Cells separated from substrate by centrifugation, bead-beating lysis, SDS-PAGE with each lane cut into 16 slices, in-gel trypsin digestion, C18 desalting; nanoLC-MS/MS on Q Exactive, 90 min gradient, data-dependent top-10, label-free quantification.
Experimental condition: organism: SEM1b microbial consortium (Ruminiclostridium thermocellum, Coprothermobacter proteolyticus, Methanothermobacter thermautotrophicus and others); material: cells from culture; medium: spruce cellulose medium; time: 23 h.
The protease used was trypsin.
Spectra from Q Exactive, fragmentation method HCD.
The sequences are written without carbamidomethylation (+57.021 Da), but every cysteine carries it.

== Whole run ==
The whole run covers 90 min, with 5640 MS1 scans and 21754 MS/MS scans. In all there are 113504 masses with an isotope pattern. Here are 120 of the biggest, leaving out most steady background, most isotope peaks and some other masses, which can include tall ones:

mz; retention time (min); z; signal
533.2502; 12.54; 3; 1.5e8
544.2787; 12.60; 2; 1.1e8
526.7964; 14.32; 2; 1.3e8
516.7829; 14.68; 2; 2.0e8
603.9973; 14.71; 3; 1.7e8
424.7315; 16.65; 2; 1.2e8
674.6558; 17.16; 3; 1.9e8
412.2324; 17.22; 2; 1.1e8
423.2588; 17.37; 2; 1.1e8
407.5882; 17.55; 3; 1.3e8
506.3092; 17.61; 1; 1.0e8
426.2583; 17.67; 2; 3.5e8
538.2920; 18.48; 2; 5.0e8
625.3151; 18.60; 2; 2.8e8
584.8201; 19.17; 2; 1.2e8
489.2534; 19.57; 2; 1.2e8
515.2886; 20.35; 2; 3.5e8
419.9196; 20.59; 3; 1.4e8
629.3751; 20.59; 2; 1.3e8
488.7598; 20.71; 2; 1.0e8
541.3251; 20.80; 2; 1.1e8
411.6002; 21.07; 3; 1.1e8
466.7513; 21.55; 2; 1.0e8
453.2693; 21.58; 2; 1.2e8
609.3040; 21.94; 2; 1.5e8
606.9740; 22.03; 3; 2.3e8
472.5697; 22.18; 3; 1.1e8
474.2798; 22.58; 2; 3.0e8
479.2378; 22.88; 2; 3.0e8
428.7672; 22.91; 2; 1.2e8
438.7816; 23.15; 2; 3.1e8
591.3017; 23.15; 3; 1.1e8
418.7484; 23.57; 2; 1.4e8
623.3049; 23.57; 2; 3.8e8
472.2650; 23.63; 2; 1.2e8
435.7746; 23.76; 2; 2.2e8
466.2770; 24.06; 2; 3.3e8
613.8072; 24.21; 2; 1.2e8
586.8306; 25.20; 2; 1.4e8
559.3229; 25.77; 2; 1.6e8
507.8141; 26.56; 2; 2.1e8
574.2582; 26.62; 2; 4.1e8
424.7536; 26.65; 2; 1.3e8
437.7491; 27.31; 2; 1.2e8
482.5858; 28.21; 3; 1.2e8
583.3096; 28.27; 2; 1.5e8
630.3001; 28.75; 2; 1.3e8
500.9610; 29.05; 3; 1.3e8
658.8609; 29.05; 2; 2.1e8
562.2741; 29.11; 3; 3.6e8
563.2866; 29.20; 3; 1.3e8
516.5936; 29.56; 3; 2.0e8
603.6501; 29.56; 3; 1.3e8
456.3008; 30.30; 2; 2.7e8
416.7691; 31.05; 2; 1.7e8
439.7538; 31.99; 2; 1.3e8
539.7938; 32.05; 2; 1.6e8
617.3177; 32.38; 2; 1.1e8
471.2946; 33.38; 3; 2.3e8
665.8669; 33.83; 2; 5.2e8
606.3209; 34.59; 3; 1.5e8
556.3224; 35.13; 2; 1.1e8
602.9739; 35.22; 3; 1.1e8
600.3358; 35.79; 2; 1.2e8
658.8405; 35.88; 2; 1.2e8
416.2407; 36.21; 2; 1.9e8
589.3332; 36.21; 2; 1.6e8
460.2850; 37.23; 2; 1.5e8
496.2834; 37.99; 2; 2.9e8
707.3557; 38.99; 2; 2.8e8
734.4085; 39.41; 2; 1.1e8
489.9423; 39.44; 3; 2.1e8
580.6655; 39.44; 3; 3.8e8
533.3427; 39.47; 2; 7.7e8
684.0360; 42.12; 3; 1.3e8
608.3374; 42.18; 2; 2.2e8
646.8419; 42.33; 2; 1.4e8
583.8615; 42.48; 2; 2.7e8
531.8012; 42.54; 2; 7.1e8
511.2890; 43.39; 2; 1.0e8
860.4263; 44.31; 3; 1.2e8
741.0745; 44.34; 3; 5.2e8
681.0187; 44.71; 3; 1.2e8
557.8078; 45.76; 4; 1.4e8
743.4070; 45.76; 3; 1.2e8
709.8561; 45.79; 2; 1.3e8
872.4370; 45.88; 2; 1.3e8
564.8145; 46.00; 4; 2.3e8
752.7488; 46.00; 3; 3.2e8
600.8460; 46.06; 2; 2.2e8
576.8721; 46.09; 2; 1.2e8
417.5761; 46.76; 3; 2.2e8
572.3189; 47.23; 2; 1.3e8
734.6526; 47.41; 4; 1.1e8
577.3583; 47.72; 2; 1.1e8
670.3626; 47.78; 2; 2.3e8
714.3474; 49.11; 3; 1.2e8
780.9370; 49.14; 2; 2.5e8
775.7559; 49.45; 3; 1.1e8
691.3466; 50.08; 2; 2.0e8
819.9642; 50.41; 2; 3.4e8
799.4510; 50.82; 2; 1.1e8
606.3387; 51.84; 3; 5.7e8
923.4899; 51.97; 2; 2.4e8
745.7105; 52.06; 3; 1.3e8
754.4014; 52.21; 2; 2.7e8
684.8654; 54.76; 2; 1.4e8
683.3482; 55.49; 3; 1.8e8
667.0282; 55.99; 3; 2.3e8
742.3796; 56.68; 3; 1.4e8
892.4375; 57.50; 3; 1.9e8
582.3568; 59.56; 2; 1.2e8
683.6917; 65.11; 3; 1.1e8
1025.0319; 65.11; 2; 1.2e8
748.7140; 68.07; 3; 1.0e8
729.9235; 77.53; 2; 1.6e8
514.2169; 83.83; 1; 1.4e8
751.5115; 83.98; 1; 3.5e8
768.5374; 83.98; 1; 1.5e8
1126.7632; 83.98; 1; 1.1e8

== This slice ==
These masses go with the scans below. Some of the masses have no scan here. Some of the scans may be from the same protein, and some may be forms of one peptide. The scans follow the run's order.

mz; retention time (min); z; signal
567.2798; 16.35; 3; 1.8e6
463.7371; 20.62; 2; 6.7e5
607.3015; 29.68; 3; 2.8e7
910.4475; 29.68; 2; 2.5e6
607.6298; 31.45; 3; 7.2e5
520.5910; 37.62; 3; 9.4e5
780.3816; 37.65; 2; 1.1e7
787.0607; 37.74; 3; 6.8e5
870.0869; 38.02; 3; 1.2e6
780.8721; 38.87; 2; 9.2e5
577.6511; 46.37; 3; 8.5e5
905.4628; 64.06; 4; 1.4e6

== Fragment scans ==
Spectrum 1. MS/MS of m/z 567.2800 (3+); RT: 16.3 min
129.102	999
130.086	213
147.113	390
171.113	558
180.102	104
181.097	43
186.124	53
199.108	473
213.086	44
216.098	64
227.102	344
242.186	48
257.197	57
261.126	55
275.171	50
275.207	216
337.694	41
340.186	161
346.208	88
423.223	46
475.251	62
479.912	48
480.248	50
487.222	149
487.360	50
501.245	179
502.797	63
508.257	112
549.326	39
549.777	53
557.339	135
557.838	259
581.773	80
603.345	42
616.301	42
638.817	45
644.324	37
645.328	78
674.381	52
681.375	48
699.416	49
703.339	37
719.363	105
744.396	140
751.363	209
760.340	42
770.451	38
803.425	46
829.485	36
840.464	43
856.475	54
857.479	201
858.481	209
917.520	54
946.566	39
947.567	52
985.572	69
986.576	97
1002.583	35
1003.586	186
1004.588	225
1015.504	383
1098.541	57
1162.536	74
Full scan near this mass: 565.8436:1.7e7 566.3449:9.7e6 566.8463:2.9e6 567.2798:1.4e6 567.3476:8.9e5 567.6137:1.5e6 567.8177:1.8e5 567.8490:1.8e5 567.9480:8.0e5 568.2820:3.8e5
Peak assignments: no assignments
Top candidate: no reliable match

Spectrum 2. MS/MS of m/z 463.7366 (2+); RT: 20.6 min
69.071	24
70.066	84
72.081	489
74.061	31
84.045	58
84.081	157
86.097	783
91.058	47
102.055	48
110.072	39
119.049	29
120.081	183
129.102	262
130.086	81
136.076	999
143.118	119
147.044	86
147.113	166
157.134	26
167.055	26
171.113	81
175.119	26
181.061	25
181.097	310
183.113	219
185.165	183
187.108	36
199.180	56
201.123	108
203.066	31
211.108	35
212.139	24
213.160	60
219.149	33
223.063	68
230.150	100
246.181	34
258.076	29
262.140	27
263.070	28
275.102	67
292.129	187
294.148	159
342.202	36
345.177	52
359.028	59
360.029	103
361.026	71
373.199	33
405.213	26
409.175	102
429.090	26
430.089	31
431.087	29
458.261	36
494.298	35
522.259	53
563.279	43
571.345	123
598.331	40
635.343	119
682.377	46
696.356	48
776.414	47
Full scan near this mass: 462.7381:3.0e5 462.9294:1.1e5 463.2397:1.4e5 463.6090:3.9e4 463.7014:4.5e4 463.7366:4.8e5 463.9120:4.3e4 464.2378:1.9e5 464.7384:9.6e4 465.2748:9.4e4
Peak assignments: 147.113 -> y1 +K, 294.148 -> y2 +M[Oxidation], 409.175 -> y3 +D, 522.259 -> y4 +L, 635.343 -> y5 +L, 292.129 -> b2 +YQ, 405.213 -> b3 +L, 129.102 -> y1-H2O, 130.086 -> y1-NH3, 230.150 -> y2-CH4SO, 345.177 -> y3-CH4SO, 458.261 -> y4-CH4SO, 571.345 -> y5-CH4SO, 373.199 -> y6-H2O++, 275.102 -> b2-NH3, 263.070 -> internal DM[Oxidation], 342.202 -> internal LLD, 84.045 -> Imm-Q-NH3, 84.081 -> Imm-K-NH3, 86.097 -> Imm-L/I, 136.076 -> Imm-Y
Top candidate: YQLLDM[Oxidation]K 99%
Protein: Acetate kinase (ackA, A0A1H2YPK8, Tepidimicrobium xylanilyticum)

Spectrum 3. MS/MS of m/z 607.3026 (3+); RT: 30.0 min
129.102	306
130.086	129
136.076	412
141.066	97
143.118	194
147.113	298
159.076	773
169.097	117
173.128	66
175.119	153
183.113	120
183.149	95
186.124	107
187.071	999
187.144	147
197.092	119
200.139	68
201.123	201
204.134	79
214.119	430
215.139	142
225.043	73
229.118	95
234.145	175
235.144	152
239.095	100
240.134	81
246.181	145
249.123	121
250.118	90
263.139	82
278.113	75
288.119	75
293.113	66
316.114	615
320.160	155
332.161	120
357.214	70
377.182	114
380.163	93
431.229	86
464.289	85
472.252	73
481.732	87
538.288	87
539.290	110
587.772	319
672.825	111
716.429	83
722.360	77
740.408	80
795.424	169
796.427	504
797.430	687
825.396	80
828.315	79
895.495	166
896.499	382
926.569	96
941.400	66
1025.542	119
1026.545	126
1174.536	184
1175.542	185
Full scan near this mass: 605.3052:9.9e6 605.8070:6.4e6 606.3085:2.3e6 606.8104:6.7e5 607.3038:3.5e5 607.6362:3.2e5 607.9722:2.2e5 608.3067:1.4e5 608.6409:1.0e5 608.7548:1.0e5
Peak assignments: 147.113 -> y1 +K, 234.145 -> y2 +S, 825.396 -> y7, 481.732 -> y8++ +H, 1174.536 -> y10 +PD, 587.772 -> y10++, 722.360 -> y13++ +VGL, 214.119 -> b2 +VN, 377.182 -> b3 +Y, 129.102 -> y1-H2O, 130.086 -> y1-NH3, 197.092 -> b2-NH3, 186.124 -> a2, 320.160 -> internal YVG, 136.076 -> Imm-Y, 1175.542 -> y10 iso1
Top candidate: VNYVGLPDHEGYEISK 99%
Protein: Cys/Met metabolism pyridoxal-phosphate-dependent protein (Cthe_2799, A3DJ69, Acetivibrio thermocellus)

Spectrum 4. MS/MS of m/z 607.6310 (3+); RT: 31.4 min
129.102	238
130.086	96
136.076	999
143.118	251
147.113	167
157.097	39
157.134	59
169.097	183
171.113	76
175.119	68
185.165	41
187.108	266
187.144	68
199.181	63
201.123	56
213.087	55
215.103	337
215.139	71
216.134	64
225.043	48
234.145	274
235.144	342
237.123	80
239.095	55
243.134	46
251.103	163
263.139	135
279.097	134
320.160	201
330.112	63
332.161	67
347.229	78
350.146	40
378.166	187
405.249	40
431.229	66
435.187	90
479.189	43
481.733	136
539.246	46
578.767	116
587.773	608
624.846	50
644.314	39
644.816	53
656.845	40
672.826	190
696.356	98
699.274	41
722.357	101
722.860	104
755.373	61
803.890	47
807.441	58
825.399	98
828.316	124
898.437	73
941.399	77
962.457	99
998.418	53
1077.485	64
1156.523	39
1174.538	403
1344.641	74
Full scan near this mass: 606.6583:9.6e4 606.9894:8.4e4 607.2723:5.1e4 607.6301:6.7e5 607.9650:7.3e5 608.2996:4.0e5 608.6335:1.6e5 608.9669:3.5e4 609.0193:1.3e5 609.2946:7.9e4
Compared with scan 3, this peptide measures about 0.99 Da heavier. The peaks in common include scan 3's y1, y2, y7, y8++, y10, y10++ and y13++. Shifted by that mass: scan 3's b2 to 215.103, b3 to 378.166.
Peak assignments: 147.113 -> y1 +K, 234.145 -> y2 +S, 347.229 -> y3 +I, 696.356 -> y6 +GYE, 825.399 -> y7 +E, 962.457 -> y8 +H, 481.733 -> y8++, 1077.485 -> y9 +D, 539.246 -> y9++, 1174.538 -> y10 +P, 587.773 -> y10++, 644.314 -> y11++ +L, 1344.641 -> y12 +G, 672.826 -> y12++, 722.357 -> y13++ +V, 803.890 -> y14++ +Y, 215.103 -> b2 +VN[Deamidated], 378.166 -> b3 +Y, 129.102 -> y1-H2O, 130.086 -> y1-NH3, 216.134 -> y2-H2O, 1156.523 -> y10-H2O, 578.767 -> y10-H2O++, 187.108 -> a2, 143.118 -> internal GL-CO, 157.097 -> internal VG, 171.113 -> internal GL, 201.123 -> internal IS, 213.087 -> internal PD, 215.139 -> internal EI-CO, 235.144 -> internal YV-CO, 243.134 -> internal EI, 251.103 -> internal N[Deamidated]Y-CO, 263.139 -> internal YV, 279.097 -> internal N[Deamidated]Y, 320.160 -> internal YVG, 350.146 -> internal PDH, 435.187 -> internal N[Deamidated]YVG, 479.189 -> internal PDHE, 699.274 -> internal PDHEGY, 136.076 -> Imm-Y, 644.816 -> y11++ iso1, 722.860 -> y13++ iso1
Top candidate: VN[Deamidated]YVGLPDHEGYEISK 98%
Protein: Cys/Met metabolism pyridoxal-phosphate-dependent protein (Cthe_2799, A3DJ69, Acetivibrio thermocellus)

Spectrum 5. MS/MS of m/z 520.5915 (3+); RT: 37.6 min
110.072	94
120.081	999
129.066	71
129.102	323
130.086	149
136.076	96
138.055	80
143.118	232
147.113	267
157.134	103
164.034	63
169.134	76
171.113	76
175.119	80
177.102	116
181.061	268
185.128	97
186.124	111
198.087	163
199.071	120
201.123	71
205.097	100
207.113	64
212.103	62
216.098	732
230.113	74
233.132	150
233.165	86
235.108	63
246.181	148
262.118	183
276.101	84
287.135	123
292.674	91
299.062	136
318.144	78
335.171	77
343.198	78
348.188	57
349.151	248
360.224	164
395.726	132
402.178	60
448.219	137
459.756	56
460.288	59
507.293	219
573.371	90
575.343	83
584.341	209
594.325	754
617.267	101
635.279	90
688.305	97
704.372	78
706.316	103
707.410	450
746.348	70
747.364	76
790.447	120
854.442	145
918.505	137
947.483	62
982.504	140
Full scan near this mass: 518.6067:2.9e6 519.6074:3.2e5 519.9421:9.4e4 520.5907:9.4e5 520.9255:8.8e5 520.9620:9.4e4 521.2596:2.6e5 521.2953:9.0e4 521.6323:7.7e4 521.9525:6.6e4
Peak assignments: 147.113 -> y1 +K, 246.181 -> y2 +V, 360.224 -> y3 +N, 507.293 -> y4 +F, 594.325 -> y5 +S, 707.410 -> y6 +I, 854.442 -> y7 +M[Oxidation], 982.504 -> y9 +GA, 216.098 -> b2 +SQ, 287.135 -> b3 +A, 635.279 -> b7, 706.316 -> b8 +A, 129.102 -> y1-H2O, 130.086 -> y1-NH3, 343.198 -> y3-NH3, 790.447 -> y7-CH4SO, 918.505 -> y9-CH4SO, 198.087 -> b2-H2O, 199.071 -> b2-NH3, 617.267 -> b7-H2O, 688.305 -> b8-H2O, 129.066 -> internal GA, 177.102 -> internal GF-CO, 201.123 -> internal IS, 205.097 -> internal GF, 207.113 -> internal SF-CO, 235.108 -> internal SF, 262.118 -> internal FN, 276.101 -> internal GAM[Oxidation], 349.151 -> internal SFN, 448.219 -> internal SFNV, 120.081 -> Imm-F
Top candidate: SQASGFGAM[Oxidation]ISFNVK 99%
Protein: Cys/Met metabolism pyridoxal-phosphate-dependent protein (Cthe_2799, A3DJ69, Acetivibrio thermocellus)

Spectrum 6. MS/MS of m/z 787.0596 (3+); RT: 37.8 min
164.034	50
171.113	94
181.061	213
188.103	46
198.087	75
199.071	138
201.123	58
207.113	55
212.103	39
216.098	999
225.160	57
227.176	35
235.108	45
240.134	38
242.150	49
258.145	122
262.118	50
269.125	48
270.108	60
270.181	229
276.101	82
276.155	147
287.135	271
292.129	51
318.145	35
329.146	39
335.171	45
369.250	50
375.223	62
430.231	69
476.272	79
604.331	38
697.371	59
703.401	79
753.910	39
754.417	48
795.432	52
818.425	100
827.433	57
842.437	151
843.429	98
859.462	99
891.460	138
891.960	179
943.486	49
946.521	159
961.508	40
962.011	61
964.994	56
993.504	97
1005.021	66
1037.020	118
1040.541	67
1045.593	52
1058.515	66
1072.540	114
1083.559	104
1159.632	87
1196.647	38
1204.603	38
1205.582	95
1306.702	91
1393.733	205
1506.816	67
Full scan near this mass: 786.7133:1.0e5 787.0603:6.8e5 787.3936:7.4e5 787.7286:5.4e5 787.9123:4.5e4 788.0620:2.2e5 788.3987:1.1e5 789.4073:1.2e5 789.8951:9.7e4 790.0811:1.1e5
Compared with scan 5, this peptide measures about 799.40 Da heavier. Shared peaks include that scan's b2 and b3. Moved by the same mass: scan 5's y1 to 946.521 (y8 here), y2 to 1045.593 (y9 here), y3 to 1159.632 (y10 here), y4 to 1306.702 (y11 here), y5 to 1393.733 (y12 here).
Peak assignments: 276.155 -> y2 +EK, 375.223 -> y3 +V, 476.272 -> y4 +T, 604.331 -> y5 +Q, 703.401 -> y6 +V, 818.425 -> y7 +D, 946.521 -> y8 +K, 1045.593 -> y9 +V, 1159.632 -> y10 +N, 1306.702 -> y11 +F, 1393.733 -> y12 +S, 697.371 -> y12++, 1506.816 -> y13 +I, 753.910 -> y13++, 827.433 -> y14++ +M[Oxidation], 891.460 -> y16++ +GA, 964.994 -> y17++ +F, 993.504 -> y18++ +G, 1037.020 -> y19++ +S, 1072.540 -> y20++ +A, 216.098 -> b2 +SQ, 287.135 -> b3 +A, 258.145 -> y2-H2O, 795.432 -> y14-CH4SO++, 859.462 -> y16-CH4SO++, 961.508 -> y18-CH4SO++, 1005.021 -> y19-CH4SO++, 1040.541 -> y20-CH4SO++, 198.087 -> b2-H2O, 199.071 -> b2-NH3, 269.125 -> b3-H2O, 270.108 -> b3-NH3, 188.103 -> a2, 201.123 -> internal IS, 207.113 -> internal SF-CO, 235.108 -> internal SF, 262.118 -> internal FN, 276.101 -> internal GAM[Oxidation], 292.129 -> internal SGF, 754.417 -> y13++ iso1, 891.960 -> y16++ iso1, 962.011 -> y18-CH4SO++ iso1
Top candidate: SQASGFGAM[Oxidation]ISFNVKDVQTVEK 99%
Protein: Cys/Met metabolism pyridoxal-phosphate-dependent protein (Cthe_2799, A3DJ69, Acetivibrio thermocellus)

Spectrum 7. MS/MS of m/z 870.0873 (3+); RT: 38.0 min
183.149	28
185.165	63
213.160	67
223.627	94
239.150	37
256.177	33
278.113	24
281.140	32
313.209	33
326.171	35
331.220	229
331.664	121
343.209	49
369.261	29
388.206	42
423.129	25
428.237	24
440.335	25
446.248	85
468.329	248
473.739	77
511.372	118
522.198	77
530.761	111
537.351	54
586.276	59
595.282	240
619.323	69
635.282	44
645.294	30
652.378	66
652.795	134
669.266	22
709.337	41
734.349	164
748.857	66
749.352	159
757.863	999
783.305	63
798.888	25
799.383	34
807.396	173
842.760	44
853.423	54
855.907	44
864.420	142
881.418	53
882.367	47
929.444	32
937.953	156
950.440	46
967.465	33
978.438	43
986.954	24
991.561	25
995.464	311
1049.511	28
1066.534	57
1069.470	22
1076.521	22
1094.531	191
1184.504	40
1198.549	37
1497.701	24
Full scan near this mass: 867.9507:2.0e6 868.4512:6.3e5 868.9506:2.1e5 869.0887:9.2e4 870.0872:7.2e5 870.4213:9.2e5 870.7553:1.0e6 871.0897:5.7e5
Peak assignments: no assignments
Top candidate: unidentified

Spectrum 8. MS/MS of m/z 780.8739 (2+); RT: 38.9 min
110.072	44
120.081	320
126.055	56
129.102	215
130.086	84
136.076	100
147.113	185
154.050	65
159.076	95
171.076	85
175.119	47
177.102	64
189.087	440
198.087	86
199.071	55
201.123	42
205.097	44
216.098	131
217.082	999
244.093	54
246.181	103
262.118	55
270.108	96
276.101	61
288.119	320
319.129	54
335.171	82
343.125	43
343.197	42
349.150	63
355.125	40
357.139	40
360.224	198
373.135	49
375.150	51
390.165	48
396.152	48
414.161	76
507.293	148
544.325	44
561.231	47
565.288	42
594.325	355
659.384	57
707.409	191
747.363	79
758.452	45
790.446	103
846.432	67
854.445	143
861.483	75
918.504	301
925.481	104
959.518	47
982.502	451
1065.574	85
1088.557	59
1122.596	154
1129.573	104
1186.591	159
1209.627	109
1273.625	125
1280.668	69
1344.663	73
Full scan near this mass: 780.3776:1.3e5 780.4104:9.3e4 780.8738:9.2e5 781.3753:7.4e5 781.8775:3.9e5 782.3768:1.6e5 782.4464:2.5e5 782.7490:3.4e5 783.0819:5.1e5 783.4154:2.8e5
Against scan 5, this peptide measures about 0.98 Da heavier. Recurring here: scan 5's y1, y2, y3, y4, y5, y6, y7 and y9. Moved by the same mass: that scan's b2 to 217.082, b3 to 288.119.
Peak assignments: 147.113 -> y1 +K, 246.181 -> y2 +V, 360.224 -> y3 +N, 507.293 -> y4 +F, 594.325 -> y5 +S, 707.409 -> y6 +I, 854.445 -> y7 +M[Oxidation], 925.481 -> y8 +A, 982.502 -> y9 +G, 1129.573 -> y10 +F, 565.288 -> y10++, 1186.591 -> y11 +G, 1273.625 -> y12 +S, 1344.663 -> y13 +A, 217.082 -> b2 +SQ[Deamidated], 288.119 -> b3 +A, 375.150 -> b4 +S, 129.102 -> y1-H2O, 130.086 -> y1-NH3, 343.197 -> y3-NH3, 790.446 -> y7-CH4SO, 861.483 -> y8-CH4SO, 918.504 -> y9-CH4SO, 1065.574 -> y10-CH4SO, 1122.596 -> y11-CH4SO, 1209.627 -> y12-CH4SO, 1280.668 -> y13-CH4SO, 199.071 -> b2-H2O, 270.108 -> b3-H2O, 357.139 -> b4-H2O, 414.161 -> b5-H2O, 561.231 -> b6-H2O, 189.087 -> a2, 159.076 -> internal AS, 177.102 -> internal GF-CO, 198.087 -> internal ASG-H2O, 201.123 -> internal IS, 205.097 -> internal GF, 216.098 -> internal ASG, 262.118 -> internal FN, 276.101 -> internal GAM[Oxidation], 349.150 -> internal SFN, 120.081 -> Imm-F
Top candidate: SQ[Deamidated]ASGFGAM[Oxidation]ISFNVK 98%
Protein: Cys/Met metabolism pyridoxal-phosphate-dependent protein (Cthe_2799, A3DJ69, Acetivibrio thermocellus)

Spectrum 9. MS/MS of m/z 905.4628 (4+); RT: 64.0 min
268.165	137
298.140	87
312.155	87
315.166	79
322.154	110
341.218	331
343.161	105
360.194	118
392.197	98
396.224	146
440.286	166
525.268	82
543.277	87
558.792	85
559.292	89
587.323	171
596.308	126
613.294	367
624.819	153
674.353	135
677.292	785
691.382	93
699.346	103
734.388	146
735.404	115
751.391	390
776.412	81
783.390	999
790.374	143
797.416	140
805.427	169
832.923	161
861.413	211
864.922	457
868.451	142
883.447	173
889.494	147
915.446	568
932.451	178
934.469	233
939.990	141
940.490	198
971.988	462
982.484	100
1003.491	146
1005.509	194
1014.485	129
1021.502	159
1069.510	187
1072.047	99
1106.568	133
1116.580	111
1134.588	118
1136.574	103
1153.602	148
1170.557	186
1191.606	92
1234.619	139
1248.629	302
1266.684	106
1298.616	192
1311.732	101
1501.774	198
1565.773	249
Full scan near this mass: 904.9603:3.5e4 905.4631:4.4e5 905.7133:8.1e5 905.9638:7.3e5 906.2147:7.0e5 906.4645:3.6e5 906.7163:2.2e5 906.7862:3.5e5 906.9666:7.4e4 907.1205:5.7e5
Peak assignments: 322.154 -> y2 +M[Oxidation]R, 677.292 -> y5 +PEE, 790.374 -> y6 +I, 861.413 -> y7 +A, 932.451 -> y8 +A, 1069.510 -> y9 +H, 1170.557 -> y10 +T, 1298.616 -> y11 +Q, 699.346 -> y12++ +V, 1565.773 -> y14 +PA, 783.390 -> y14++, 864.922 -> y15++ +Y, 915.446 -> y16++ +T, 971.988 -> y17++ +I, 1072.047 -> y19++ +SL, 1136.574 -> y20++ +E, 341.218 -> b3 +VQL, 440.286 -> b4 +V, 587.323 -> b5 +M[Oxidation], 734.388 -> b6 +F, 805.427 -> b7 +A, 934.469 -> b8 +E, 1021.502 -> b9 +S, 1134.588 -> b10 +L, 1191.606 -> b11 +G, 1248.629 -> b12 +G, 613.294 -> y5-CH4SO, 797.416 -> y7-CH4SO, 868.451 -> y8-CH4SO, 1005.509 -> y9-CH4SO, 1501.774 -> y14-CH4SO, 751.391 -> y14-CH4SO++, 832.923 -> y15-CH4SO++, 883.447 -> y16-CH4SO++, 939.990 -> y17-CH4SO++, 1234.619 -> y23-NH3++, 1003.491 -> b9-H2O, 1116.580 -> b10-H2O, 268.165 -> internal PAV, 315.166 -> internal SLGG, 343.161 -> internal GGVE, 360.194 -> internal LVM[Oxidation], 396.224 -> internal PAVQ, 940.490 -> y17-CH4SO++ iso1
Top candidate: VQLVM[Oxidation]FAESLGGVESLITYPAVQTHAAIPEEM[Oxidation]R 99%
Protein: Cys/Met metabolism pyridoxal-phosphate-dependent protein (Cthe_2799, A3DJ69, Acetivibrio thermocellus)

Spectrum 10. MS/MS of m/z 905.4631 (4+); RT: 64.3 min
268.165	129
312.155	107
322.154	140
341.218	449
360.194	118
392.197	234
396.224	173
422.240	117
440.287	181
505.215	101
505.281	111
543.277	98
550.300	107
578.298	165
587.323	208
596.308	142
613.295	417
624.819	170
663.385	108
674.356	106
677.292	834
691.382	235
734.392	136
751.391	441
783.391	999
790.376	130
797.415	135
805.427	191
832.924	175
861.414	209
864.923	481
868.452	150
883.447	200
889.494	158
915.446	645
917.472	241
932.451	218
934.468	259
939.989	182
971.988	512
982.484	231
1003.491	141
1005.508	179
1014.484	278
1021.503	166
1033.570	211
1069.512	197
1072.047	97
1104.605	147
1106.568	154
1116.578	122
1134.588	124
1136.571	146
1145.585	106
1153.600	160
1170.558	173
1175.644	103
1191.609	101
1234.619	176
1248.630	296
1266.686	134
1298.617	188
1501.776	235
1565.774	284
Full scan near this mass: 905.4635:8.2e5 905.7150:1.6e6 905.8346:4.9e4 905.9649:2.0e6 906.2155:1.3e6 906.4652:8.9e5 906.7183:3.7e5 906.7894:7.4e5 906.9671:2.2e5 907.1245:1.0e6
The same precursor as scan 9 and at about the same time. Shared peaks include that scan's y11, y14, y14++, y15++, y16++, y17++, y19++ and y20++.
Peak assignments: 322.154 -> y2 +M[Oxidation]R, 677.292 -> y5 +PEE, 790.376 -> y6 +I, 861.414 -> y7 +A, 932.451 -> y8 +A, 1069.512 -> y9 +H, 1170.558 -> y10 +T, 1298.617 -> y11 +Q, 1565.774 -> y14 +PAV, 783.391 -> y14++, 864.923 -> y15++ +Y, 915.446 -> y16++ +T, 971.988 -> y17++ +I, 1072.047 -> y19++ +SL, 1136.571 -> y20++ +E, 341.218 -> b3 +VQL, 440.287 -> b4 +V, 587.323 -> b5 +M[Oxidation], 734.392 -> b6 +F, 805.427 -> b7 +A, 934.468 -> b8 +E, 1021.503 -> b9 +S, 1134.588 -> b10 +L, 1191.609 -> b11 +G, 1248.630 -> b12 +G, 613.295 -> y5-CH4SO, 797.415 -> y7-CH4SO, 868.452 -> y8-CH4SO, 1005.508 -> y9-CH4SO, 1501.776 -> y14-CH4SO, 751.391 -> y14-CH4SO++, 832.924 -> y15-CH4SO++, 883.447 -> y16-CH4SO++, 939.989 -> y17-CH4SO++, 1234.619 -> y23-NH3++, 1003.491 -> b9-H2O, 1116.578 -> b10-H2O, 268.165 -> internal PAV, 360.194 -> internal LVM[Oxidation], 396.224 -> internal PAVQ
Top candidate: VQLVM[Oxidation]FAESLGGVESLITYPAVQTHAAIPEEM[Oxidation]R 99%
Protein: Cys/Met metabolism pyridoxal-phosphate-dependent protein (Cthe_2799, A3DJ69, Acetivibrio thermocellus)

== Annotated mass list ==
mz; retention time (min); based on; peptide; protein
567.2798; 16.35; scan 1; unknown; -
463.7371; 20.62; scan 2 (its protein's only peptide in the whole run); YQLLDM[Oxidation]K; ackA (rests on one peptide)
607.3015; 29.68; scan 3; VNYVGLPDHEGYEISK; Cys/Met metabolism pyridoxal-phosphate-dependent protein (A3DJ69)
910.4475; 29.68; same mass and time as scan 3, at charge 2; VNYVGLPDHEGYEISK; Cys/Met metabolism pyridoxal-phosphate-dependent protein (A3DJ69)
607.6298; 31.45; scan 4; VN[Deamidated]YVGLPDHEGYEISK; Cys/Met metabolism pyridoxal-phosphate-dependent protein (A3DJ69)
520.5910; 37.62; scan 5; SQASGFGAM[Oxidation]ISFNVK; Cys/Met metabolism pyridoxal-phosphate-dependent protein (A3DJ69)
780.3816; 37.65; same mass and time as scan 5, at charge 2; SQASGFGAM[Oxidation]ISFNVK; Cys/Met metabolism pyridoxal-phosphate-dependent protein (A3DJ69)
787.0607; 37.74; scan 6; SQASGFGAM[Oxidation]ISFNVKDVQTVEK; Cys/Met metabolism pyridoxal-phosphate-dependent protein (A3DJ69)
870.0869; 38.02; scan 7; unknown; -
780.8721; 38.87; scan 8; SQ[Deamidated]ASGFGAM[Oxidation]ISFNVK; Cys/Met metabolism pyridoxal-phosphate-dependent protein (A3DJ69)
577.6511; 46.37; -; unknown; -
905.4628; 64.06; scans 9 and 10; VQLVM[Oxidation]FAESLGGVESLITYPAVQTHAAIPEEM[Oxidation]R; Cys/Met metabolism pyridoxal-phosphate-dependent protein (A3DJ69)

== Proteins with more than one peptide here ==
- Scans 3, 4, 5, 6, 8, 9 and 10: 4 peptides of Cys/Met metabolism pyridoxal-phosphate-dependent protein (Cthe_2799, A3DJ69, Acetivibrio thermocellus). These scans cover residues 281-318 and 323-355 of its 386 residues.